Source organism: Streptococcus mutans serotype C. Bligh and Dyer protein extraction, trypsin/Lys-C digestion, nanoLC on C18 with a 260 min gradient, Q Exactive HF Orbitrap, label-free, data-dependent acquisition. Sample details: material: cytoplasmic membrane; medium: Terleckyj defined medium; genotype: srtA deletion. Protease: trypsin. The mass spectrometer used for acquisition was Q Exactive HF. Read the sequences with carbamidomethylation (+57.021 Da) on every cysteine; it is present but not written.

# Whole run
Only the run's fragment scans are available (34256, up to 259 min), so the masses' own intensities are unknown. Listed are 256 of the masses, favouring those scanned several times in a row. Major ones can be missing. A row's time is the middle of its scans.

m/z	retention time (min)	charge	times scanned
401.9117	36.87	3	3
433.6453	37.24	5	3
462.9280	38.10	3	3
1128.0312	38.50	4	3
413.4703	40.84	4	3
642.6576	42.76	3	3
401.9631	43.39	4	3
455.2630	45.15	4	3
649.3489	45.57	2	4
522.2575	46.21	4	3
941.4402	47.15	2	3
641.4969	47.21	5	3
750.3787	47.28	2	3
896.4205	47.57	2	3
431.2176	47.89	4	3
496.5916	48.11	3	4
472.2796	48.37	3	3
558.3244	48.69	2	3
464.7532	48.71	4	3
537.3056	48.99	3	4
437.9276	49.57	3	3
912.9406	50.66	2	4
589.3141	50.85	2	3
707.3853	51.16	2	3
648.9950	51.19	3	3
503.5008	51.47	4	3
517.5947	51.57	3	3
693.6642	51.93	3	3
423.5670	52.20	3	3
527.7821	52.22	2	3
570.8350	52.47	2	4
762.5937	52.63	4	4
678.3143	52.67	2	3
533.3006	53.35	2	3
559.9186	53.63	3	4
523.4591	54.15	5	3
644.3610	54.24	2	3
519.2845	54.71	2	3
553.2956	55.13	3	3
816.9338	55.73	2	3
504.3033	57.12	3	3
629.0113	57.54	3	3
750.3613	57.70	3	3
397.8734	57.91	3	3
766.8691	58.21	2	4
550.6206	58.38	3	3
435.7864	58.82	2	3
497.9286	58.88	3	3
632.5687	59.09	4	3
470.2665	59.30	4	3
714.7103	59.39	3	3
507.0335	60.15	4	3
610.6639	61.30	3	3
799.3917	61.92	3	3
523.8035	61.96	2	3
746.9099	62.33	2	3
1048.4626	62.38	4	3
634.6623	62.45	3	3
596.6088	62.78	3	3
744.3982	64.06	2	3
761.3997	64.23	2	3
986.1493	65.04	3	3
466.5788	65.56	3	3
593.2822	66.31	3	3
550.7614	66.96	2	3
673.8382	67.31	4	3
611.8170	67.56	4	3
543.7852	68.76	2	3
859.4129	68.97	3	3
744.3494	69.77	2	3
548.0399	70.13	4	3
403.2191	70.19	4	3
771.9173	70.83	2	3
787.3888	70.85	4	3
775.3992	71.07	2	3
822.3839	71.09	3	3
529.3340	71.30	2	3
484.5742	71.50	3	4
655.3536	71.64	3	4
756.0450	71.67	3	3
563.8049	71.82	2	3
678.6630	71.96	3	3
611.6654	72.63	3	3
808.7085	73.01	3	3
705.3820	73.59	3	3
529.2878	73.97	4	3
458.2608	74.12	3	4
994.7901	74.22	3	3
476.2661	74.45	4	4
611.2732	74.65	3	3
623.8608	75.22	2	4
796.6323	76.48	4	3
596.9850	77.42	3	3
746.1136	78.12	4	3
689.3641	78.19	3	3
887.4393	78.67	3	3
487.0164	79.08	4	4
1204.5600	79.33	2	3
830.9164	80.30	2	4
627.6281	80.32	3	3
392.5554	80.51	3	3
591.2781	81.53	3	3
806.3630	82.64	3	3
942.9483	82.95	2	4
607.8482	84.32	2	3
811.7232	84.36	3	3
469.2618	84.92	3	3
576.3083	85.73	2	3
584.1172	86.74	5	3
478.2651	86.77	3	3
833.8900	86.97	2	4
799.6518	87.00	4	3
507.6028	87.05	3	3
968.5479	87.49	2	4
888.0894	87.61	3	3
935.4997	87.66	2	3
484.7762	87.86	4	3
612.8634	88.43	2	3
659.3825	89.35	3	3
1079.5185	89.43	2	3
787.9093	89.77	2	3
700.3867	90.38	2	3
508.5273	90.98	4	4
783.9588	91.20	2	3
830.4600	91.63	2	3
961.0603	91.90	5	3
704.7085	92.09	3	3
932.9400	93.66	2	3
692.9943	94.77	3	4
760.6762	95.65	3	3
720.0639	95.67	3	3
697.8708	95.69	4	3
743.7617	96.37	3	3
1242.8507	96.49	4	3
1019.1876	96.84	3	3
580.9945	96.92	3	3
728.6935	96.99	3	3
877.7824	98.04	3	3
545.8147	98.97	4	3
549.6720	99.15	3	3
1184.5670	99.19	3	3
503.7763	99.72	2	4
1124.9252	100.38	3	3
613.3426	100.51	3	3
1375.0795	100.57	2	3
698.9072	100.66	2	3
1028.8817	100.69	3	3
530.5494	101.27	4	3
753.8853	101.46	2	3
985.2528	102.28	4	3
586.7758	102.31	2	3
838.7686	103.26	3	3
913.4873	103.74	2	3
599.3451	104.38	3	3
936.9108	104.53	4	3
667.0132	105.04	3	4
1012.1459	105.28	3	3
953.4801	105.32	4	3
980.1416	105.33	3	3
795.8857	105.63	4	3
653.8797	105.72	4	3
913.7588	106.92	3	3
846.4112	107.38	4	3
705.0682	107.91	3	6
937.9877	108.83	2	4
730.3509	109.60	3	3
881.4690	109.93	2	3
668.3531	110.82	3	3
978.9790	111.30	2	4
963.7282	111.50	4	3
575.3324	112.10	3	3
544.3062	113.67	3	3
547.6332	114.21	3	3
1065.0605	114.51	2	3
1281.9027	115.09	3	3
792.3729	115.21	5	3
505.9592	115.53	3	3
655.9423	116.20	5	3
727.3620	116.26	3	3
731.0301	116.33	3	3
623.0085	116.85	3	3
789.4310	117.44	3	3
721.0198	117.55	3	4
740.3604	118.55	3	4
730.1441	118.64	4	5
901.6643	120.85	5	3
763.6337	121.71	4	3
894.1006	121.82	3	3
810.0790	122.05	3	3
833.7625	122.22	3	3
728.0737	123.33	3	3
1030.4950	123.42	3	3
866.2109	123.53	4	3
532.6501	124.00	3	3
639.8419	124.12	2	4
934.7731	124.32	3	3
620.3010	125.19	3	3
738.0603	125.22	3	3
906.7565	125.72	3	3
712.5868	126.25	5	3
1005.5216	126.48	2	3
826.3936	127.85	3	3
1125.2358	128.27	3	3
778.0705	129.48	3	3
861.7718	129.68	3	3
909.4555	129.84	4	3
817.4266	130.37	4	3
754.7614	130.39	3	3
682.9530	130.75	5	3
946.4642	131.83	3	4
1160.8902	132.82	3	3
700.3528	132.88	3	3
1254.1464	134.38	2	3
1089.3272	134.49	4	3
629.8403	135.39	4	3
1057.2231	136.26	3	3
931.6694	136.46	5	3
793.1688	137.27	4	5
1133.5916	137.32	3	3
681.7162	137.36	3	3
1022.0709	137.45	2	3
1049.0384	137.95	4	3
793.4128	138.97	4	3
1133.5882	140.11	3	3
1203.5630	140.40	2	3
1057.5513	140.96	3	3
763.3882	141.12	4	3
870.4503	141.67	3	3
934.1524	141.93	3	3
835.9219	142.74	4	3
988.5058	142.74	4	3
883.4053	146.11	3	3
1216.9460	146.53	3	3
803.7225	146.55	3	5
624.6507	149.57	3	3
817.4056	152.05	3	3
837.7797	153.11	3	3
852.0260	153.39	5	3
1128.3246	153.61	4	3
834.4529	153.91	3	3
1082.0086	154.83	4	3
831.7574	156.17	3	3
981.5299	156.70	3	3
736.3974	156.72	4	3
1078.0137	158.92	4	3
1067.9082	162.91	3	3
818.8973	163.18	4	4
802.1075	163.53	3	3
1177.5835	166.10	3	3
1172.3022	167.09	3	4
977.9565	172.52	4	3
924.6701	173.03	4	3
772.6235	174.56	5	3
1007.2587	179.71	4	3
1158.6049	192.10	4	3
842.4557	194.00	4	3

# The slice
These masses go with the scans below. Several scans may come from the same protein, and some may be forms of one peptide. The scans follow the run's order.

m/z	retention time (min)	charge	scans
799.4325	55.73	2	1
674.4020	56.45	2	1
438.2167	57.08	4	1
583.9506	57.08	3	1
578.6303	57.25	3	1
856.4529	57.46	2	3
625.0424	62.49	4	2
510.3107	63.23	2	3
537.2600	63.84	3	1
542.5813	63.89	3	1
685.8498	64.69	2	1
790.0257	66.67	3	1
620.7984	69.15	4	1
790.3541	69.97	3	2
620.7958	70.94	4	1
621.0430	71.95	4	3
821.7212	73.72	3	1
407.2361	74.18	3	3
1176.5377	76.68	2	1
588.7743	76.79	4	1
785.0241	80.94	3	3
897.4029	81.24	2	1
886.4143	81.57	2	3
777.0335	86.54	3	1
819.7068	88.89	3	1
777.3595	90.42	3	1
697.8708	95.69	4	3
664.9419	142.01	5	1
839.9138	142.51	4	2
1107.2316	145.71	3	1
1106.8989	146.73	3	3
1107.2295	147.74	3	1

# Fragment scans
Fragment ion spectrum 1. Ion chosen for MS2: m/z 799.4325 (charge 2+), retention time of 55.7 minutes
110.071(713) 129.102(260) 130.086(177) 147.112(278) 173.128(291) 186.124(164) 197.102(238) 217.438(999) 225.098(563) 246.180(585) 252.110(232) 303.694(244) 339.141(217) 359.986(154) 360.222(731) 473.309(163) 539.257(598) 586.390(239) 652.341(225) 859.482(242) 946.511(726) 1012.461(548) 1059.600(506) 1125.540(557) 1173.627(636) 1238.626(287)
Peak labels: 110.071 is imm. H, 129.102 is y1-H2O, 130.086 is y1-NH3, 147.112 is y1, 173.128 is a2, 197.102 is int(SH-CO), 225.098 is int(SH), 246.180 is y2, 252.110 is int(HN), 339.141 is int(SHN), 360.222 is y3, 473.309 is y4, 539.257 is b5, 586.390 is y5, 652.341 is b6, 859.482 is y8, 946.511 is y9, 1012.461 is b10, 1059.600 is y10, 1125.540 is b11, 1173.627 is y11, 1238.626 is b12
Possible peptides:
* SLSHNLSTGDLLNVK 99%

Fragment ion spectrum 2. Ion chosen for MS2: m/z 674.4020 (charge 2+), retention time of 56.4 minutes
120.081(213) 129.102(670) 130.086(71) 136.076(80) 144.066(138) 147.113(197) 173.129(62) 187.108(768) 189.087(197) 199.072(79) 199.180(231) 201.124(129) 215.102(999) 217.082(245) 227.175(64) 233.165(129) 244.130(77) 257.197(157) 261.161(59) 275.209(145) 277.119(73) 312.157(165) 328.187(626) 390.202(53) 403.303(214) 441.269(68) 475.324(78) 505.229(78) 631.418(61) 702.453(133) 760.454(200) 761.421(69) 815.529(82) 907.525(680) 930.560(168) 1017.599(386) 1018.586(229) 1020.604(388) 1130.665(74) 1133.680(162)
Peak labels: 120.081 is imm. F, 129.102 is y1-H2O, 130.086 is y1-NH3, 147.113 is y1, 187.108 is a2, 199.180 is int(LL-CO), 215.102 is b2, 227.175 is int(LL), 233.165 is int(LF-CO), 244.130 is int(DK), 257.197 is y2-H2O, 261.161 is int(LF), 275.209 is y2, 277.119 is int(FE), 328.187 is b3, 390.202 is int(LFE), 403.303 is y3, 441.269 is b4, 505.229 is int(FELD), 631.418 is y5, 760.454 is y6, 907.525 is y7, 1020.604 is y8, 1133.680 is y9
Possible peptides:
* DVLLFELDKKK 90%
Looks chimeric with: DTLSDINLSIKK/2 at m/z 673.88, with 217.082 is b2, 475.324 is y4, 702.453 is y6, 815.529 is y7, 930.560 is y8, 1017.599 is y9

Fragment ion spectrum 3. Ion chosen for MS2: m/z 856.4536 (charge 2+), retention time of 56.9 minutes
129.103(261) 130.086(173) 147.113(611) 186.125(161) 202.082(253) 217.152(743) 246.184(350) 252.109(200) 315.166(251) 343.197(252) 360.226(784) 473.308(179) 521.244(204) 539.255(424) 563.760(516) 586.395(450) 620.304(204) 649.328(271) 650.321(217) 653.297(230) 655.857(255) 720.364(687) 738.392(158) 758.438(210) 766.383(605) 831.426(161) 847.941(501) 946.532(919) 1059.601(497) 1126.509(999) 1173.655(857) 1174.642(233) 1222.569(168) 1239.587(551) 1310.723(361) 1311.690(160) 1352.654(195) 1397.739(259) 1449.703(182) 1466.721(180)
Against scan 1, this peptide measures about 114.04 Da heavier. The peaks in common include that scan's y1, y2, y3, y4, y5, y9 and y10. Moved by the same mass: scan 1's b5 to 653.297 (b6 here), b6 to 766.383 (b7 here), b10 to 1126.509 (b11 here), b11 to 1239.587 (b12 here), b12 to 1352.654 (b13 here).
Peak labels: 129.103 is y1-H2O, 130.086 is y1-NH3, 147.113 is y1, 202.082 is b2, 246.184 is y2, 252.109 is int(HN), 315.166 is b3, 343.197 is y3-NH3, 360.226 is y3, 473.308 is y4, 521.244 is b5-H2O, 539.255 is b5, 563.760 is b11++, 586.395 is y5, 620.304 is b12++, 653.297 is b6, 655.857 is y12++, 738.392 is a7, 758.438 is y7, 766.383 is b7, 847.941 is precursor-NH3++, 946.532 is y9, 1059.601 is y10, 1126.509 is b11, 1173.655 is y11, 1222.569 is b12-NH3, 1239.587 is b12, 1310.723 is y12, 1352.654 is b13, 1397.739 is y13, 1449.703 is b14-NH3, 1466.721 is b14
Possible peptides:
* NSLSHNLSTGDLLNVK 99%

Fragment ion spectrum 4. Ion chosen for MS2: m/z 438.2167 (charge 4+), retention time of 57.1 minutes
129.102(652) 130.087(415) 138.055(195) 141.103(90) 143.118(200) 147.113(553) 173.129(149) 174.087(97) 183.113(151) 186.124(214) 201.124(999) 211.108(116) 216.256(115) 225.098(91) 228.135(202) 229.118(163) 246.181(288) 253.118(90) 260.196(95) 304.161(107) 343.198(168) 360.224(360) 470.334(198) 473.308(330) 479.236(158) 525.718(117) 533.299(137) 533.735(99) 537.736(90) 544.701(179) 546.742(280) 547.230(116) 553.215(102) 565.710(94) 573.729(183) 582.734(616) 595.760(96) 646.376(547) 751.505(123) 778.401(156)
Peak labels: 129.102 is y1-H2O, 130.087 is y1-NH3, 147.113 is y1, 174.087 is a2, 246.181 is y2, 343.198 is y3-NH3, 360.224 is y3, 473.308 is y4, 479.236 is y13+++, 573.729 is b11-H2O++, 582.734 is b11++
Possible peptides:
* NSLSHNLSTGDLLNVK, carrying a calcium ion in place of two protons (+37.947 Da) at an undetermined site 40%

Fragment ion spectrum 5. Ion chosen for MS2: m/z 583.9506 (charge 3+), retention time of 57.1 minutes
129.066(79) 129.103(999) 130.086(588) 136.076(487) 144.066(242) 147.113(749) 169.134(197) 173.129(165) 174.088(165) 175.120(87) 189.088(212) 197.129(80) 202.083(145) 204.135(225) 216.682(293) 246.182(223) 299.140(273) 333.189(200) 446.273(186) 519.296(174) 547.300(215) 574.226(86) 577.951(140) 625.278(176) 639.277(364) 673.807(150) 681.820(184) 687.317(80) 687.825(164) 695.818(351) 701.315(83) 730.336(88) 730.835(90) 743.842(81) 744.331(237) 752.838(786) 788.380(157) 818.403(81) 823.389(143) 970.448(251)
Peak labels: 129.103 is y1-H2O, 130.086 is y1-NH3, 147.113 is y1, 174.088 is a2, 189.088 is int(ST), 202.083 is b2, 246.182 is y2, 574.226 is b11-NH3++, 577.951 is precursor-H2O+++, 639.277 is b12++, 695.818 is b13++, 743.842 is b14-H2O++, 744.331 is b14-NH3++, 752.838 is b14++, 818.403 is y15++
Possible peptides:
* NSLSHNLSTGDLLNVK + a calcium ion in place of two protons (+37.947 Da) (site open) 40%

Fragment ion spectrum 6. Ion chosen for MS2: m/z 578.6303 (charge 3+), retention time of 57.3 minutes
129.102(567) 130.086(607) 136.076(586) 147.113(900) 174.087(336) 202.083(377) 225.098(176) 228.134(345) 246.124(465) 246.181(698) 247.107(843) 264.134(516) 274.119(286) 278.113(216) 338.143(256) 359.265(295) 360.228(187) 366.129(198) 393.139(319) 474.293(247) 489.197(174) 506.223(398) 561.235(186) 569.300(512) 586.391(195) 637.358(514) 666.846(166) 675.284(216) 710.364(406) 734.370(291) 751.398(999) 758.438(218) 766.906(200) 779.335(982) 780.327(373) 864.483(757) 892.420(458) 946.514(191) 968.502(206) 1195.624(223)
Peak labels: nothing assigned
Possible peptides: no peptide assigned

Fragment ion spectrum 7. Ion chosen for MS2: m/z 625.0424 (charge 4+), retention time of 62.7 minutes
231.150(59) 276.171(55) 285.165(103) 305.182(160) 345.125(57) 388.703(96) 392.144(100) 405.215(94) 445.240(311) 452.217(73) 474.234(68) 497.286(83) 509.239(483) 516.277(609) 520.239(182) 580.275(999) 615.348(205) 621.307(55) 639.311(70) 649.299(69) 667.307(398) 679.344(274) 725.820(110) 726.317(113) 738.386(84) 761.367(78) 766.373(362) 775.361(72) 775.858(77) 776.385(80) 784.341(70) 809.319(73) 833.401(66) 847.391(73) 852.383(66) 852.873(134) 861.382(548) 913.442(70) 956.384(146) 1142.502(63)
Peak labels: 276.171 is b2, 305.182 is y3, 388.703 is y8++, 392.144 is int(FED), 405.215 is b3, 445.240 is y5-CH4SO, 452.217 is y4, 509.239 is y5, 516.277 is y6-CH4SO, 520.239 is b4, 580.275 is y6, 615.348 is y7-CH4SO, 621.307 is y13++, 639.311 is a5, 649.299 is b5-H2O, 667.307 is b5, 679.344 is y7, 725.820 is b12++, 726.317 is b12++ isotope, 738.386 is a6, 766.373 is b6, 775.361 is b13++, 775.858 is b13++ isotope, 784.341 is b22+++, 852.383 is b15-H2O++, 852.873 is b15-NH3++, 861.382 is b15++, 913.442 is b7, 1142.502 is b9
Possible peptides:
* KFEDFVFNDNHGVN[Deamidated]GPVAGM[Oxidation]SAK 65%
* KFEDFVFNDN[Deamidated]HGVNGPVAGM[Oxidation]SAK 15%
* KFEDFVFN[Deamidated]DNHGVNGPVAGM[Oxidation]SAK 5%

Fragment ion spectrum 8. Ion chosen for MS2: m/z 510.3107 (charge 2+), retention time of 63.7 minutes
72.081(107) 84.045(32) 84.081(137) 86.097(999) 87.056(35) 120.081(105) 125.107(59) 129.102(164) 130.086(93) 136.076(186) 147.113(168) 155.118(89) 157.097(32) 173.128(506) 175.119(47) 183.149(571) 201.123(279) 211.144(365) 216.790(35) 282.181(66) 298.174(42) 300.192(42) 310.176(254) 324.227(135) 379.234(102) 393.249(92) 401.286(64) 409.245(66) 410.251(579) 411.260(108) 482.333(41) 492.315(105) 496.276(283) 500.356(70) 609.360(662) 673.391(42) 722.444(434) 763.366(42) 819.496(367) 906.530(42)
Peak labels: 72.081 is imm. V, 84.081 is imm. K-NH3, 86.097 is imm. L/I, 129.102 is y1-H2O, 130.086 is y1-NH3, 136.076 is imm. Y, 147.113 is y1, 173.128 is a2, 183.149 is int(PL-CO), 201.123 is b2, 211.144 is int(PL), 282.181 is int(LSV-H2O), 298.174 is b3, 300.192 is int(LSV), 310.176 is y2, 324.227 is int(PLL), 393.249 is b4-H2O, 409.245 is y3, 410.251 is y7++, 411.260 is b4, 496.276 is y4, 609.360 is y5, 673.391 is int(PLLSVY), 722.444 is y6, 819.496 is y7, 906.530 is y8
Possible peptides:
* LSPLLSVYK 99%

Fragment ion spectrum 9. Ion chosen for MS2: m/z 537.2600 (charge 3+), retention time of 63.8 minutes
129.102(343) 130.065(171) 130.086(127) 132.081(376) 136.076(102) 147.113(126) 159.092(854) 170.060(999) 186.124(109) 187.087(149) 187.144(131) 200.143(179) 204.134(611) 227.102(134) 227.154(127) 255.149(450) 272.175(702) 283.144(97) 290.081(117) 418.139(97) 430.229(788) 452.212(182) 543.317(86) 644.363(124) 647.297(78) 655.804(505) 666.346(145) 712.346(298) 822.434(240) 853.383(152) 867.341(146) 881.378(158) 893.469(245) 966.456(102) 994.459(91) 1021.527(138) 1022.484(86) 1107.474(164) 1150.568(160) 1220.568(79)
Peak labels: nothing assigned
Possible peptides: not identified

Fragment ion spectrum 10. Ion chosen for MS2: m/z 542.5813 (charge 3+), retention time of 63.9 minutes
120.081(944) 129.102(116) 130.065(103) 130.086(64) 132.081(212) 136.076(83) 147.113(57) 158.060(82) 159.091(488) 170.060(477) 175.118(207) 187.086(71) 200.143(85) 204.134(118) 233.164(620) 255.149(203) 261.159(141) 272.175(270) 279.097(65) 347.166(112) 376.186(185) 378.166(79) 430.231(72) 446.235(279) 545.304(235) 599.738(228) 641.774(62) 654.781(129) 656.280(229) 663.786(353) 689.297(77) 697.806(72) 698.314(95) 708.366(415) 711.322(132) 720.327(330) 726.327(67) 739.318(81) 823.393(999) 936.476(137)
Peak labels: 129.102 is y1-H2O, 130.086 is y1-NH3, 147.113 is y1, 159.091 is imm. W, 204.134 is y2, 272.175 is a2, 430.231 is y4, 654.781 is y12-H2O++, 663.786 is y12++, 711.322 is y13-H2O++, 720.327 is y13++
Possible peptides:
* WICEQAGVTLPEGK, carrying a calcium ion in place of two protons (+37.947 Da) at an undetermined site 40%

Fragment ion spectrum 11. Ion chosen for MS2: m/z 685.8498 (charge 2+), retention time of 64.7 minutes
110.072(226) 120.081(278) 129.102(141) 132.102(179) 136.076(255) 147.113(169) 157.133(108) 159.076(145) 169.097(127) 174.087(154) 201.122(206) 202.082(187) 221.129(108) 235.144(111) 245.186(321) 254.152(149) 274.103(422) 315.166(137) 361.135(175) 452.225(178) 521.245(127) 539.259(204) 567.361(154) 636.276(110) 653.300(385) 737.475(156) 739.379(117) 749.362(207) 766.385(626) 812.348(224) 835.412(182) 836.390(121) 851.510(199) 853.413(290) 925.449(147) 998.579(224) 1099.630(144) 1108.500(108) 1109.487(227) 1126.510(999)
Relative to scan 3, the neutral mass is about 341.21 Da lighter. The peaks in common include that scan's b2, b3, b5, b6, b7 and b11. Shifted by that mass: that scan's y4 to 132.102 (y1 here), y5 to 245.186 (y2 here).
Peak labels: 110.072 is imm. H, 132.102 is y1, 159.076 is int(TG), 174.087 is a2, 201.122 is int(SL), 202.082 is b2, 245.186 is y2, 274.103 is int(TGD), 315.166 is b3, 361.135 is int(STGD), 452.225 is int(LSHN), 521.245 is b5-H2O, 539.259 is b5, 636.276 is b6-NH3, 653.300 is b6, 749.362 is b7-NH3, 766.385 is b7, 835.412 is b8-H2O, 836.390 is b8-NH3, 853.413 is b8, 1108.500 is b11-H2O, 1109.487 is b11-NH3, 1126.510 is b11
Possible peptides:
* NSLSHNLSTGDLL 99%

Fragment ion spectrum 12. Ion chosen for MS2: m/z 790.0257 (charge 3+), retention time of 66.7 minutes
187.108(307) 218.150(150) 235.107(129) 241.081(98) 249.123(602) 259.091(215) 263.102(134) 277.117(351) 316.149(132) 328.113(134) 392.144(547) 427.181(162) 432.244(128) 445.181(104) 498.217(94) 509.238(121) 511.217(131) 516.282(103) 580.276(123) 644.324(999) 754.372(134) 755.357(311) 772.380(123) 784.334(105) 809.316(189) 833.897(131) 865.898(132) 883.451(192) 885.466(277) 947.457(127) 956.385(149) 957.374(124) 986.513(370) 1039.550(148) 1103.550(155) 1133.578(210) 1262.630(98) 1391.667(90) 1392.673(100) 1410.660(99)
Peak labels: 218.150 is y2, 249.123 is a2, 277.117 is b2, 392.144 is b3, 509.238 is y5, 580.276 is y6, 833.897 is y17-CH4SO++, 865.898 is y17++, 947.457 is y10, 1039.550 is y12-CH4SO, 1103.550 is y12
Possible peptides:
* FEDFVFNDNHGVNGPVAGM[Oxidation]SAK 90%

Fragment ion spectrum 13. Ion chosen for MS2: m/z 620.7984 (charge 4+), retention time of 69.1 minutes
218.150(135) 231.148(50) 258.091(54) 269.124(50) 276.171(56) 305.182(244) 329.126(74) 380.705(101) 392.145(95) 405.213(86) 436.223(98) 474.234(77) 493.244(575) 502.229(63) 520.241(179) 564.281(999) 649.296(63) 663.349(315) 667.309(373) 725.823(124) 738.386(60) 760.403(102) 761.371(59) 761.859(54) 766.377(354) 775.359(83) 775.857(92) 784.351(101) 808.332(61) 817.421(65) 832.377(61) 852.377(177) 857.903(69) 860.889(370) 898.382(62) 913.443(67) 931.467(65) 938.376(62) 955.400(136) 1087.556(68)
Peak labels: 218.150 is y2, 269.124 is int(NGP), 276.171 is b2, 305.182 is y3, 380.705 is y8++, 392.145 is int(FED), 405.213 is b3, 436.223 is y4, 493.244 is y5, 502.229 is b4-H2O, 520.241 is b4, 564.281 is y6, 649.296 is b5-H2O, 663.349 is y7, 667.309 is b5, 725.823 is b12++, 738.386 is a6, 760.403 is y8, 766.377 is b6, 775.359 is b13++, 775.857 is y16-NH3++, 817.421 is y9, 832.377 is b14++, 852.377 is b15-NH3++, 857.903 is y17++, 860.889 is b15++, 913.443 is b7, 931.467 is y10, 1087.556 is y12
Possible peptides:
* KFEDFVFNDNHGVNGPVAGMSAK 99%

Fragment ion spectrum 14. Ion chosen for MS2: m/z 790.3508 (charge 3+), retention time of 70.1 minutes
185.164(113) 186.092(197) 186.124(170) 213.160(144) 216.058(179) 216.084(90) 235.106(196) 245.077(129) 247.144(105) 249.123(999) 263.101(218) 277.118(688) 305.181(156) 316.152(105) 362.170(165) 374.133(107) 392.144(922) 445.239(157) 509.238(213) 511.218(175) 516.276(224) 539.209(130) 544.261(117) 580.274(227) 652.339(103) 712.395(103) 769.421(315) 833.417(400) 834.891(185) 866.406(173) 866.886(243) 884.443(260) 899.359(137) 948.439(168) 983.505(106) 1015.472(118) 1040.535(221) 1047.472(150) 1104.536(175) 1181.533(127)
Relative to scan 12, the neutral mass is about 0.98 Da heavier. Recurring here: scan 12's b2, b3, y5 and y6. Shifted by that mass: scan 12's y10 to 948.439, y12 to 1104.536.
Peak labels: 235.106 is int(DF-CO), 245.077 is int(ED), 247.144 is int(FV), 249.123 is a2, 263.101 is int(DF), 277.118 is b2, 305.181 is y3, 362.170 is int(DFV), 374.133 is b3-H2O, 392.144 is b3, 445.239 is y5-CH4SO, 509.238 is y5, 511.218 is a4, 516.276 is y6-CH4SO, 539.209 is b4, 544.261 is y12-NH3++, 580.274 is y6, 712.395 is y8-CH4SO, 769.421 is y9-CH4SO, 833.417 is y9, 884.443 is y10-CH4SO, 948.439 is y10, 1040.535 is y12-CH4SO, 1104.536 is y12
Possible peptides:
* FEDFVFNDNHGVN[Deamidated]GPVAGM[Oxidation]SAK 90%

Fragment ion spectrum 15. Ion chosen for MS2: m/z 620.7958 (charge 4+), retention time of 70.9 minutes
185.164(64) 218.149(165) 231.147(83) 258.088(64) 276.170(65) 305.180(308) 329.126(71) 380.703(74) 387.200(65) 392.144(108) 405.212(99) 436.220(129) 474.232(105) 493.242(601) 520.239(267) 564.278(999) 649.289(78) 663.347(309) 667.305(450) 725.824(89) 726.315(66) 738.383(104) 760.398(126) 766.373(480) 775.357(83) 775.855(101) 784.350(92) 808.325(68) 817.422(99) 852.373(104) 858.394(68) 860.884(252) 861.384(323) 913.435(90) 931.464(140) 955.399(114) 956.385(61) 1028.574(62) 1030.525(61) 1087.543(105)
The same precursor as scan 13, but 2 min later. The peaks in common include that scan's y5, y6, y7, y8, y8++, y9, y10 and y12.
Peak labels: 218.149 is y2, 276.170 is b2, 305.180 is y3, 380.703 is y8++, 387.200 is b3-H2O, 392.144 is int(FED), 405.212 is b3, 436.220 is y4, 493.242 is y5, 520.239 is b4, 564.278 is y6, 649.289 is b5-H2O, 663.347 is y7, 667.305 is b5, 725.824 is b12++, 738.383 is a6, 760.398 is y8, 766.373 is b6, 775.357 is b13++, 775.855 is y16-NH3++, 817.422 is y9, 852.373 is b15-NH3++, 860.884 is b15++, 861.384 is b15++ isotope, 913.435 is b7, 931.464 is y10, 1030.525 is y11, 1087.543 is y12
Possible peptides:
* KFEDFVFNDNHGVNGPVAGMSAK 99%

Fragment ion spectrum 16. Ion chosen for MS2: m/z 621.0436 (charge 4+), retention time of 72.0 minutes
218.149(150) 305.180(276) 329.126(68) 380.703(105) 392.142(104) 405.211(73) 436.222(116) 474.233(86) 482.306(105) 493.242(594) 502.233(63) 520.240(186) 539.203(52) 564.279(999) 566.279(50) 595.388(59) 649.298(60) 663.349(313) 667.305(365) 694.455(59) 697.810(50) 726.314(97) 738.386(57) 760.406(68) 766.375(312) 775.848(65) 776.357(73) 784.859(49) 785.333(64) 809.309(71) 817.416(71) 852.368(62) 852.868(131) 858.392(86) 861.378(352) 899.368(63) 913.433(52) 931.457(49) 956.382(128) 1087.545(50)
Against scan 13, this peptide measures about 0.98 Da heavier. The peaks in common include that scan's y5, y6, y7, y8, y8++, y9, y10 and y12. Moved by the same mass, divided by the ion's charge: scan 13's b12++ to 726.314, b13++ to 775.848, b15++ to 861.378, y17++ to 858.392.
Peak labels: 218.149 is y2, 305.180 is y3, 380.703 is y8++, 392.142 is int(FED), 405.211 is b3, 436.222 is y4, 493.242 is y5, 502.233 is b4-H2O, 520.240 is b4, 564.279 is y6, 649.298 is b5-H2O, 663.349 is y7, 667.305 is b5, 697.810 is b11++, 726.314 is b12++, 760.406 is y8, 766.375 is b6, 775.848 is b13++, 784.859 is y16++, 817.416 is y9, 852.368 is b15-H2O++, 852.868 is b15-NH3++, 858.392 is y17++, 861.378 is b15++, 913.433 is b7, 931.457 is y10, 1087.545 is y12
Possible peptides:
* KFEDFVFN[Deamidated]DNHGVNGPVAGMSAK 50%
* KFEDFVFNDN[Deamidated]HGVNGPVAGMSAK 45%

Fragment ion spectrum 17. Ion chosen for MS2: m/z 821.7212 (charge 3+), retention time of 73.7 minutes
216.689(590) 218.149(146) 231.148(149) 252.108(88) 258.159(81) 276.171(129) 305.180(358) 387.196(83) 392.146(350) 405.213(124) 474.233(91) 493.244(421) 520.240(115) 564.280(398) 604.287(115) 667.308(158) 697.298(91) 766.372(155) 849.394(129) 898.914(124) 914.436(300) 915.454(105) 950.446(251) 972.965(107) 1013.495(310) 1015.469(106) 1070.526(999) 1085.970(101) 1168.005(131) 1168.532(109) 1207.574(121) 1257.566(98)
Against scan 15, the neutral mass is about 17.01 Da lighter. Shared peaks include scan 15's b3, b4, b5, b6, y2, y3, y5 and y6. Shifted by that mass: that scan's y10 to 914.436, y11 to 1013.495, y12 to 1070.526.
Peak labels: 218.149 is y2, 252.108 is b4-NH3++, 258.159 is b2-H2O, 276.171 is b2, 305.180 is y3, 387.196 is b3-H2O, 392.146 is int(FED), 405.213 is b3, 493.244 is y5, 520.240 is b4, 564.280 is y6, 604.287 is y13++, 667.308 is b5, 766.372 is b6, 849.394 is y17++, 898.914 is y18++, 914.436 is y10, 950.446 is b17++, 1013.495 is y11, 1070.526 is y12, 1085.970 is y21-NH3++, 1168.005 is y22++, 1207.574 is y13
Possible peptides:
* KFEDFVFNDNHGVN[Ammonia-loss]GPVAGMSAK 70%

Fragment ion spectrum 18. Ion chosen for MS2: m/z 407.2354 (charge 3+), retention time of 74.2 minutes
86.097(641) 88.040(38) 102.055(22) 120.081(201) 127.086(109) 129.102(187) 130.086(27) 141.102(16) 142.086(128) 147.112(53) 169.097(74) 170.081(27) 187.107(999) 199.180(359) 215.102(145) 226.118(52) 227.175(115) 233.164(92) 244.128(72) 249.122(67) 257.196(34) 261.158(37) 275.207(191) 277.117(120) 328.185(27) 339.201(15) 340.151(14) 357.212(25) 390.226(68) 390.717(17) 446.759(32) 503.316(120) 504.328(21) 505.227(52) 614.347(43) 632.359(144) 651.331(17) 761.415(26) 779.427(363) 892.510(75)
Relative to scan 2, this peptide measures about 128.11 Da lighter. Recurring here: scan 2's b2, b3, y1 and y2. Shifted by that mass: scan 2's y5 to 503.316 (y4 here), y6 to 632.359 (y5 here), y7 to 779.427 (y6 here), y8 to 892.510 (y7 here).
Peak labels: 86.097 is imm. L/I, 88.040 is a1, 102.055 is imm. E, 120.081 is imm. F, 129.102 is y1-H2O, 130.086 is y1-NH3, 147.112 is y1, 187.107 is a2, 199.180 is int(LL-CO), 215.102 is b2, 227.175 is int(LL), 233.164 is int(LF-CO), 244.128 is int(DK), 249.122 is int(FE-CO), 257.196 is y2-H2O, 261.158 is int(LF), 275.207 is y2, 277.117 is int(FE), 328.185 is b3, 357.212 is int(LDK), 446.759 is y7++, 503.316 is y4, 505.227 is int(FELD), 614.347 is y5-H2O, 632.359 is y5, 761.415 is y6-H2O, 779.427 is y6, 892.510 is y7
Possible peptides:
* DVLLFELDKK 99%

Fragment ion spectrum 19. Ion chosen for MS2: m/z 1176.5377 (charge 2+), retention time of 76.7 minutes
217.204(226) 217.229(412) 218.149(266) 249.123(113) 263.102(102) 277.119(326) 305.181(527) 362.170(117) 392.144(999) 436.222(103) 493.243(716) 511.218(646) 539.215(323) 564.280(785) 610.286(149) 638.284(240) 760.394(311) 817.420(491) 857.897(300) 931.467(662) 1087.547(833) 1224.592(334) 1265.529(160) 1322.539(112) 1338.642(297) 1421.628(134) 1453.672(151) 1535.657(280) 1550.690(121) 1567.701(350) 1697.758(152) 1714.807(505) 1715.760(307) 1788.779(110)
Relative to scan 12, the neutral mass is about 15.99 Da lighter. Shared peaks include scan 12's b2, b3 and y2. Shifted by that mass, divided by the ion's charge: that scan's y5 to 493.243, y6 to 564.280, y10 to 931.467, y12 to 1087.547, y17++ to 857.897.
Peak labels: 218.149 is y2, 249.123 is a2, 263.102 is int(DF), 277.119 is b2, 305.181 is y3, 362.170 is int(DFV), 392.144 is b3, 436.222 is y4, 493.243 is y5, 511.218 is a4, 539.215 is b4, 564.280 is y6, 610.286 is a5, 638.284 is b5, 760.394 is y8, 817.420 is y9, 857.897 is y17++, 931.467 is y10, 1087.547 is y12, 1224.592 is y13, 1265.529 is b10, 1322.539 is b11, 1338.642 is y14, 1421.628 is b12, 1453.672 is y15, 1535.657 is b13, 1550.690 is y16-NH3, 1567.701 is y16, 1697.758 is y17-NH3, 1714.807 is y17, 1788.779 is b16
Possible peptides:
* FEDFVFNDNHGVNGPVAGMSAK 99%

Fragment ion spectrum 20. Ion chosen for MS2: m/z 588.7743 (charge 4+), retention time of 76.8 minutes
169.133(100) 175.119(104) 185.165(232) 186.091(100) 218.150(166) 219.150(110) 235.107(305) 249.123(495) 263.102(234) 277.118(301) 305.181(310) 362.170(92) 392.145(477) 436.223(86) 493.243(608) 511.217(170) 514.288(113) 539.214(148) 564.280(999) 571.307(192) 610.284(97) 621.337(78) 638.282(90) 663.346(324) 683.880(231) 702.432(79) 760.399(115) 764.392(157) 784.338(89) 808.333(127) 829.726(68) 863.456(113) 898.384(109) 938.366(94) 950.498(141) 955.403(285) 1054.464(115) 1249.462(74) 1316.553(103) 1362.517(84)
The same neutral mass as scan 19, at another charge and at about the same time. Shared peaks include scan 19's b4, b5, y2, y3, y4, y5, y6 and y8.
Peak labels: 218.150 is y2, 235.107 is int(DF-CO), 249.123 is a2, 263.102 is int(DF), 277.118 is b2, 305.181 is y3, 362.170 is int(DFV), 392.145 is b3, 436.223 is y4, 493.243 is y5, 511.217 is a4, 539.214 is b4, 564.280 is y6, 610.284 is a5, 638.282 is b5, 663.346 is y7, 760.399 is y8
Possible peptides:
* FEDFVFNDNHGVNGPVAGMSAK 99%

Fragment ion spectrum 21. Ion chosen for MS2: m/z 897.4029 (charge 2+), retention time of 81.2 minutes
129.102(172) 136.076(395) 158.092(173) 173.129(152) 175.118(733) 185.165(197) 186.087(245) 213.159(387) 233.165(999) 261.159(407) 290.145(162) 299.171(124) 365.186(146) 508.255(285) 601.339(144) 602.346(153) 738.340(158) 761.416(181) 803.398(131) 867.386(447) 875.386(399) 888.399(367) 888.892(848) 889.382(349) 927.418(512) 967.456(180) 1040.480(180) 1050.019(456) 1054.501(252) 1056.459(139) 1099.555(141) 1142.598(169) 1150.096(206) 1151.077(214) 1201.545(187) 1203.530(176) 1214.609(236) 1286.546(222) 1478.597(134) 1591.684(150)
Peak labels: 136.076 is imm. Y, 158.092 is a2, 175.118 is y1, 186.087 is b2, 299.171 is b3, 508.255 is y4, 738.340 is y6, 867.386 is y7, 888.399 is precursor-H2O++, 888.892 is precursor-NH3++, 927.418 is b8, 1056.459 is b9, 1286.546 is b11, 1478.597 is y12-NH3, 1591.684 is y13-NH3
Possible peptides:
* NAISYLQDETETMTR + a sodium ion in place of a proton (+21.982 Da) (site open) 40%

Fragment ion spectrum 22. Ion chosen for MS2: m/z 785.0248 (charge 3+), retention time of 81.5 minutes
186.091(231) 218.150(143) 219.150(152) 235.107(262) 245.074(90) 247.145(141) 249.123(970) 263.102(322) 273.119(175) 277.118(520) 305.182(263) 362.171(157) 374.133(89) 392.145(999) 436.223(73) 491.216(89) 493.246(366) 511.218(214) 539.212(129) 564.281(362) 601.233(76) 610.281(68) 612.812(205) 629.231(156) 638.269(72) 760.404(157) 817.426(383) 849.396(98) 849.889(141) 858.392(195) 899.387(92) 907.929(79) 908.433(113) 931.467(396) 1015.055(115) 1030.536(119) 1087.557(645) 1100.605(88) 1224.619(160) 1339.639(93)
Relative to scan 20, this peptide measures about 0.98 Da heavier. Shared peaks include that scan's b3, b4, y2, y3, y4, y5, y6 and y8.
Peak labels: 218.150 is y2, 219.150 is int(FV-CO), 235.107 is int(DF-CO), 247.145 is int(FV), 249.123 is a2, 263.102 is int(DF), 277.118 is b2, 305.182 is y3, 362.171 is int(DFV), 374.133 is b3-H2O, 392.145 is b3, 436.223 is y4, 491.216 is int(EDFV), 493.246 is y5, 511.218 is a4, 539.212 is b4, 564.281 is y6, 612.812 is y13++, 760.404 is y8, 817.426 is y9, 849.396 is y17-H2O++, 849.889 is y17-NH3++, 858.392 is y17++, 899.387 is b7, 907.929 is y18++, 908.433 is y18++ isotope, 931.467 is y10, 1030.536 is y11, 1087.557 is y12, 1224.619 is y13, 1339.639 is y14
Possible peptides:
* FEDFVFNDN[Deamidated]HGVNGPVAGMSAK 70%
* FEDFVFN[Deamidated]DNHGVNGPVAGMSAK 25%

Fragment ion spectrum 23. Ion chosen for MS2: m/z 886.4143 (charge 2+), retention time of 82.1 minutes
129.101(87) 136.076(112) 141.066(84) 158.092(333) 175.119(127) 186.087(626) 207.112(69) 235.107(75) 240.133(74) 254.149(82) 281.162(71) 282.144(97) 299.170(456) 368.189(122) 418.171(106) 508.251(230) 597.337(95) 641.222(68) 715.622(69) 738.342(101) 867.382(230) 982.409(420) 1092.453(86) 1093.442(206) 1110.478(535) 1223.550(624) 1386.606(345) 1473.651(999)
Peak labels: 136.076 is imm. Y, 158.092 is a2, 175.119 is y1, 186.087 is b2, 281.162 is b3-H2O, 282.144 is b3-NH3, 299.170 is b3, 368.189 is b4-H2O, 508.251 is y4, 738.342 is y6, 867.382 is y7, 982.409 is y8, 1092.453 is y9-H2O, 1093.442 is y9-NH3, 1110.478 is y9, 1223.550 is y10, 1386.606 is y11, 1473.651 is y12
Possible peptides:
* NAISYLQDETETMTR 99%

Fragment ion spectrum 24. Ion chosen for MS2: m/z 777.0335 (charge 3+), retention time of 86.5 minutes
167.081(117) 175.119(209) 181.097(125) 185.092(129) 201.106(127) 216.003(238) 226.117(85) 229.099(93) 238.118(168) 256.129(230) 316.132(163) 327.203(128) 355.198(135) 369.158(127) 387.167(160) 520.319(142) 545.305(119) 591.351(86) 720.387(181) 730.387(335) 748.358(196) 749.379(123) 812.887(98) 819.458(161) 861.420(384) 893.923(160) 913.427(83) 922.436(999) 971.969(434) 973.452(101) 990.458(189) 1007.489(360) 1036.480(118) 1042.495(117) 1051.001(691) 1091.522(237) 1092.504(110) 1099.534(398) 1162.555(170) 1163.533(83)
Peak labels: 520.319 is y4, 591.351 is y5, 720.387 is y6, 819.458 is y7, 1091.522 is y20++
Possible peptides:
* FDNGMICATENSAVVEAPIYK 90%

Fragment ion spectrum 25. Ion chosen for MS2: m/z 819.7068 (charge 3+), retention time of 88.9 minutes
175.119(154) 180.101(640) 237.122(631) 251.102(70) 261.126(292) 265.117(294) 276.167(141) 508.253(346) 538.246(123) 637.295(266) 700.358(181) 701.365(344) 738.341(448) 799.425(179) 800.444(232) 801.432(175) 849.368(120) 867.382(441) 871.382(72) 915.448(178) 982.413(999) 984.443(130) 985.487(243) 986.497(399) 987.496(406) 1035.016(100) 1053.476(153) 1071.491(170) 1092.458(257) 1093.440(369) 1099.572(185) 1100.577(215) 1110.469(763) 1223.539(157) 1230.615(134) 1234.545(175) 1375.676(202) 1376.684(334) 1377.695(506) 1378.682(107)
Relative to scan 23, this peptide measures about 685.28 Da heavier. Recurring here: that scan's y1, y4, y6, y7, y8, y9 and y10. Moved by the same mass: that scan's b2 to 871.382 (b7 here).
Peak labels: 175.119 is y1, 237.122 is a2, 251.102 is int(SY), 265.117 is b2, 276.167 is y2, 508.253 is y4, 637.295 is y5, 738.341 is y6, 849.368 is y7-H2O, 867.382 is y7, 871.382 is b7, 982.413 is y8, 1053.476 is b9-H2O, 1071.491 is b9, 1092.458 is y9-H2O, 1093.440 is y9-NH3, 1110.469 is y9, 1223.539 is y10, 1234.545 is b10
Possible peptides:
* TYYEKN[Deamidated]AISYLQDETETMTR 90%

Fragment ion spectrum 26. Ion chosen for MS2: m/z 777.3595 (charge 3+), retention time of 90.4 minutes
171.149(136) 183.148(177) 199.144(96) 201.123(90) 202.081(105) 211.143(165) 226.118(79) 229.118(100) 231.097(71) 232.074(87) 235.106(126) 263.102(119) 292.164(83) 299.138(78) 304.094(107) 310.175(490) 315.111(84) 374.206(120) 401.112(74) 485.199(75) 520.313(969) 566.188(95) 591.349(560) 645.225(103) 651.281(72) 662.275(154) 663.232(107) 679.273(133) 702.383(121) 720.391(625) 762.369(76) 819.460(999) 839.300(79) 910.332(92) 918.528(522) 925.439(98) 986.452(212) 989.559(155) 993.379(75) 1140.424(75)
Compared with scan 24, the neutral mass is about 0.98 Da heavier. The peaks in common include that scan's y4, y5, y6 and y7.
Peak labels: 171.149 is int(VV-CO), 183.148 is int(PI-CO), 199.144 is int(VV), 201.123 is int(VE-CO), 202.081 is int(NS), 211.143 is int(PI), 229.118 is int(VE), 231.097 is int(TE), 232.074 is int(CA), 235.106 is a2, 263.102 is b2, 292.164 is y2-H2O, 304.094 is int(N[Deamidated]GM), 310.175 is y2, 374.206 is int(PIY), 520.313 is y4, 566.188 is b5, 591.349 is y5, 651.281 is a6, 679.273 is b6, 702.383 is y6-H2O, 720.391 is y6, 819.460 is y7, 839.300 is b7, 910.332 is b8, 918.528 is y8, 989.559 is y9, 993.379 is b9-H2O, 1140.424 is b10
Possible peptides:
* FDN[Deamidated]GMICATENSAVVEAPIYK 95%

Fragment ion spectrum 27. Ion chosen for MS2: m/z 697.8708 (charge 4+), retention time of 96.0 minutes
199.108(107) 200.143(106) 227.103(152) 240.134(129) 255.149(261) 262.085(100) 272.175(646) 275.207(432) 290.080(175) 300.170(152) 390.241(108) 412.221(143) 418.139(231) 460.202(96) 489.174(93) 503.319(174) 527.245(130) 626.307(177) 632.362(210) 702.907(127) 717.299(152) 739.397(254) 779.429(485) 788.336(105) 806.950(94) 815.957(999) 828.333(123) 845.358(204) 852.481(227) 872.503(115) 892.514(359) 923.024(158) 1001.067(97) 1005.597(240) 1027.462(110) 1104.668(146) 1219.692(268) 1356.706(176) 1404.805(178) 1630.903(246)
Against scan 18, the neutral mass is about 1568.77 Da heavier. Recurring here: that scan's y2, y4, y5, y6 and y7.
Peak labels: 199.108 is int(PE-CO), 227.103 is int(PE), 262.085 is int(CE-CO), 272.175 is a2, 275.207 is y2, 290.080 is int(CE), 300.170 is b2, 412.221 is int(PEGK), 418.139 is int(CEQ), 460.202 is b3, 489.174 is int(CEQA), 503.319 is y4, 527.245 is int(PEGKD), 632.362 is y5, 702.907 is y12++, 717.299 is b5, 779.429 is y6, 788.336 is b6, 806.950 is y14-H2O++, 815.957 is y14++, 828.333 is b7-NH3, 845.358 is b7, 872.503 is y15++, 892.514 is y7, 923.024 is y16++, 1001.067 is y18++, 1005.597 is y8, 1027.462 is b9-H2O, 1104.668 is y9, 1219.692 is y10, 1404.805 is y12, 1630.903 is y14
Possible peptides:
* WICEQAGVTLPEGKDVLLFELDKK 99%

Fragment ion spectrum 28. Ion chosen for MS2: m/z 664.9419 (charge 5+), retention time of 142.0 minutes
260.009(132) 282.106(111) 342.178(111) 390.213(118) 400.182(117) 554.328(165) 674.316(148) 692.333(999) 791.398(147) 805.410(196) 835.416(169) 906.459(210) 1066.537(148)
Peak labels: 390.213 is y3, 554.328 is b5, 674.316 is y7-H2O, 692.333 is y7, 805.410 is y8, 835.416 is b8-H2O, 906.459 is y9, 1066.537 is b11
Possible peptides:
* VLVNQPDSVGGIGDVYTDALQASLTLGTGSWGK as its M+2 isotope 55%
* VLVNQPDSVGGIGDVYTDALQ[Deamidated]ASLTLGTGSWGK as its M+1 isotope 5%

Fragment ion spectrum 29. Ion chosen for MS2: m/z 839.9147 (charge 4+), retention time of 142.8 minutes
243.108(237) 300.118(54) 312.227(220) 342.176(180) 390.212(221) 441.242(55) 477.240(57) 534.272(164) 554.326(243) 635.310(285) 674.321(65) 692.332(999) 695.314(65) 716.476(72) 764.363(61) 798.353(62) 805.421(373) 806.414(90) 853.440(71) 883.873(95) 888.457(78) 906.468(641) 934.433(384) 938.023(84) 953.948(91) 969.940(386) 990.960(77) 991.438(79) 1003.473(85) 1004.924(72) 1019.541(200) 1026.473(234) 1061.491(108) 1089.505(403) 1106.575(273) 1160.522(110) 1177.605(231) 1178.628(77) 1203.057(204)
Peak labels: 243.108 is int(NQ), 300.118 is int(PDS), 312.227 is b3, 342.176 is int(VNQ), 390.212 is y3, 477.240 is y4, 534.272 is y5, 554.326 is b5, 635.310 is y6, 674.321 is y7-H2O, 692.332 is y7, 805.421 is y8, 853.440 is b8, 888.457 is y9-H2O, 906.468 is y9, 953.948 is y18++, 1003.473 is y19++, 1019.541 is y10, 1089.505 is y21++, 1106.575 is y11, 1177.605 is y12, 1203.057 is y24++
Possible peptides:
* VLVNQPDSVGGIGDVYTDALQASLTLGTGSWGK + a potassium ion in place of a proton (+37.956 Da) (site open) 90%

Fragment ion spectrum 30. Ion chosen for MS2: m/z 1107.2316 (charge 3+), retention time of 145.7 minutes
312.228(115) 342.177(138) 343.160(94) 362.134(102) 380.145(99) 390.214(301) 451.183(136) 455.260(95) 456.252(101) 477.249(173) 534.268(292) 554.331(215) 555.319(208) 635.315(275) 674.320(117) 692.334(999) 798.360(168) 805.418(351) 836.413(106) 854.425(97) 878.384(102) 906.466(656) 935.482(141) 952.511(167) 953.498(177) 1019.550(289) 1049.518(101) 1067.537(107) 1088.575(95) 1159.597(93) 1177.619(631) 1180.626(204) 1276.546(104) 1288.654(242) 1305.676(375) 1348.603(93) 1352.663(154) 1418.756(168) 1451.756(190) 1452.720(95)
Relative to scan 29, the neutral mass is about 36.96 Da lighter. Recurring here: scan 29's y4, y5, y6, y7, y8, y9, y10 and y12.
Peak labels: 312.228 is b3, 343.160 is int(VN[Deamidated]Q), 362.134 is int(YTD-H2O), 380.145 is int(YTD), 390.214 is y3, 451.183 is int(YTDA), 477.249 is y4, 534.268 is y5, 555.319 is b5, 635.315 is y6, 674.320 is y7-H2O, 692.334 is y7, 805.418 is y8, 836.413 is b8-H2O, 854.425 is b8, 906.466 is y9, 935.482 is b9-H2O, 953.498 is b9, 1019.550 is y10, 1049.518 is b11-H2O, 1067.537 is b11, 1088.575 is y11-H2O, 1159.597 is y12-H2O, 1177.619 is y12, 1180.626 is b12, 1288.654 is y13-NH3, 1305.676 is y13, 1352.663 is b14, 1418.756 is y14, 1451.756 is b15
Possible peptides:
* VLVN[Deamidated]QPDSVGGIGDVYTDALQASLTLGTGSWGK 65%
* VLVNQ[Deamidated]PDSVGGIGDVYTDALQASLTLGTGSWGK 30%

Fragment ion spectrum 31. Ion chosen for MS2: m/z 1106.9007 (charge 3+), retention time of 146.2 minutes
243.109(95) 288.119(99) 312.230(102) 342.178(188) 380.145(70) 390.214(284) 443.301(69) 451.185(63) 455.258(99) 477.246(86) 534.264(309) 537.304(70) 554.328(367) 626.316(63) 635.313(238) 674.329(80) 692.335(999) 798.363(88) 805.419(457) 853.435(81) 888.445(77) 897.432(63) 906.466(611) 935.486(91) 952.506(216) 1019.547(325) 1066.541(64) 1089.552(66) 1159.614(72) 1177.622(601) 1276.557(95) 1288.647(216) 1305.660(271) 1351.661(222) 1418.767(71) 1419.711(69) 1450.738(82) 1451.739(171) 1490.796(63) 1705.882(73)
Compared with scan 29, the neutral mass is about 37.95 Da lighter. The peaks in common include that scan's y4, y5, y6, y7, y8, y9, y10 and y12.
Peak labels: 243.109 is int(NQ), 288.119 is int(TDA), 312.230 is b3, 342.178 is int(VNQ), 380.145 is int(YTD), 390.214 is y3, 455.258 is int(LVNQ), 477.246 is y4, 534.264 is y5, 537.304 is b5-NH3, 554.328 is b5, 635.313 is y6, 674.329 is y7-H2O, 692.335 is y7, 805.419 is y8, 853.435 is b8, 888.445 is y9-H2O, 906.466 is y9, 935.486 is b9-NH3, 952.506 is b9, 1019.547 is y10, 1066.541 is b11, 1089.552 is y11-NH3, 1159.614 is y12-H2O, 1177.622 is y12, 1288.647 is y13-NH3, 1305.660 is y13, 1351.661 is b14, 1418.767 is y14, 1450.738 is b15, 1705.882 is y17
Possible peptides:
* VLVNQPDSVGGIGDVYTDALQASLTLGTGSWGK 99%

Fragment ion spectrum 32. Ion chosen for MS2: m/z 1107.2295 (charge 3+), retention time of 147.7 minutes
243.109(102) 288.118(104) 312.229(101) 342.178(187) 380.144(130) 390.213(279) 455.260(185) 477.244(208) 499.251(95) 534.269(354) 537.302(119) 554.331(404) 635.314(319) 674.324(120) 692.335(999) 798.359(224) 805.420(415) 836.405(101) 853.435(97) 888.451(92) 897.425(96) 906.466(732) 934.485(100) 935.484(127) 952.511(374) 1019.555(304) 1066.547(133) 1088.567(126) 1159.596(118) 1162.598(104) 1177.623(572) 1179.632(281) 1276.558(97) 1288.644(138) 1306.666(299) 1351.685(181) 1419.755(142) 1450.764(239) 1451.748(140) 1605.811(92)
Relative to scan 31, the neutral mass is about 0.99 Da heavier. The peaks in common include scan 31's y4, y5, y6, y7, y8, y9, y10 and y12. Shifted by that mass: scan 31's y13 to 1306.666, y14 to 1419.755.
Peak labels: 243.109 is int(NQ), 288.118 is int(TDA), 312.229 is b3, 342.178 is int(VNQ), 380.144 is int(YTD), 390.213 is y3, 455.260 is int(LVNQ), 477.244 is y4, 534.269 is y5, 537.302 is b5-NH3, 554.331 is b5, 635.314 is y6, 674.324 is y7-H2O, 692.335 is y7, 805.420 is y8, 836.405 is b8-NH3, 853.435 is b8, 888.451 is y9-H2O, 906.466 is y9, 935.484 is b9-NH3, 952.511 is b9, 1019.555 is y10, 1066.547 is b11, 1088.567 is y11-H2O, 1159.596 is y12-H2O, 1162.598 is b12-NH3, 1177.623 is y12, 1179.632 is b12, 1288.644 is y13-H2O, 1306.666 is y13, 1351.685 is b14, 1419.755 is y14, 1450.764 is b15, 1605.811 is y16
Possible peptides:
* VLVNQPDSVGGIGDVYTDALQ[Deamidated]ASLTLGTGSWGK 98%

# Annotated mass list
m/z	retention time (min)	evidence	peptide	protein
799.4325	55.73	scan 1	SLSHNLSTGDLLNVK	adhE
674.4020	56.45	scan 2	DVLLFELDKKK	adhE
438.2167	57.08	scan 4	NSLSHNLSTGDLLNVK and a calcium ion in place of two protons (+37.947 Da), position not fixed by the fragments (only a guess)	adhE, if the peptide is right
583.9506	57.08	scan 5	NSLSHNLSTGDLLNVK + a calcium ion in place of two protons (+37.947 Da) (site open) (only a guess)	adhE, if the peptide is right
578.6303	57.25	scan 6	unknown	-
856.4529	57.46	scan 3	NSLSHNLSTGDLLNVK	adhE
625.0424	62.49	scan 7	KFEDFVFNDNHGVN[Deamidated]GPVAGM[Oxidation]SAK (site uncertain)	adhE
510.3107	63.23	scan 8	LSPLLSVYK	adhE
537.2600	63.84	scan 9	unknown	-
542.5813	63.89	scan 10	WICEQAGVTLPEGK and a calcium ion in place of two protons (+37.947 Da), position not fixed by the fragments (only a guess)	adhE, if the peptide is right
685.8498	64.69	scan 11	NSLSHNLSTGDLL	adhE
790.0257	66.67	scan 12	FEDFVFNDNHGVNGPVAGM[Oxidation]SAK	adhE
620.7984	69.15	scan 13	KFEDFVFNDNHGVNGPVAGMSAK	adhE
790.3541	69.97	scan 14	FEDFVFNDNHGVN[Deamidated]GPVAGM[Oxidation]SAK	adhE
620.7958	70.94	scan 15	KFEDFVFNDNHGVNGPVAGMSAK	adhE
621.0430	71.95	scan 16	KFEDFVFN[Deamidated]DNHGVNGPVAGMSAK (site uncertain)	adhE
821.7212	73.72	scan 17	KFEDFVFNDNHGVN[Ammonia-loss]GPVAGMSAK (uncertain)	adhE, if the peptide is right
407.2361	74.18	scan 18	DVLLFELDKK	adhE
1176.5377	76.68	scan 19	FEDFVFNDNHGVNGPVAGMSAK	adhE
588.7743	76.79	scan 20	FEDFVFNDNHGVNGPVAGMSAK	adhE
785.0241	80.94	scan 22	FEDFVFNDN[Deamidated]HGVNGPVAGMSAK (site uncertain)	adhE
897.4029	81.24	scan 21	NAISYLQDETETMTR with a sodium ion in place of a proton (+21.982 Da) (unlocalised) (only a guess)	adhE, if the peptide is right
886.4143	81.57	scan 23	NAISYLQDETETMTR	adhE
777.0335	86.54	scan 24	FDNGMICATENSAVVEAPIYK	adhE
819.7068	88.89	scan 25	TYYEKN[Deamidated]AISYLQDETETMTR	adhE
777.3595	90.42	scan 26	FDN[Deamidated]GMICATENSAVVEAPIYK	adhE
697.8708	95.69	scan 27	WICEQAGVTLPEGKDVLLFELDKK	adhE
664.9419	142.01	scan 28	VLVNQPDSVGGIGDVYTDALQASLTLGTGSWGK as its M+2 isotope (uncertain)	adhE, if the peptide is right
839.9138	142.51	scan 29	VLVNQPDSVGGIGDVYTDALQASLTLGTGSWGK + a potassium ion in place of a proton (+37.956 Da) (site open)	adhE
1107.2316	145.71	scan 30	VLVN[Deamidated]QPDSVGGIGDVYTDALQASLTLGTGSWGK (site uncertain)	adhE
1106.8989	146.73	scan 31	VLVNQPDSVGGIGDVYTDALQASLTLGTGSWGK	adhE
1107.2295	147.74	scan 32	VLVNQPDSVGGIGDVYTDALQ[Deamidated]ASLTLGTGSWGK	adhE

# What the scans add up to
- Scans 1, 2, 3, 7, 8, 11, 12, 13, 14, 15, 16, 18, 19, 20, 22, 23, 24, 25, 26, 27, 29, 30, 31 and 32: 13 peptides of Aldehyde-alcohol dehydrogenase (adhE, A0AAX1K2M4). These scans cover residues 251-271, 292-339, 349-357, 405-453 and 471-490 of its 889 residues. Scans 4, 5, 10, 17, 21 and 28 may belong here too.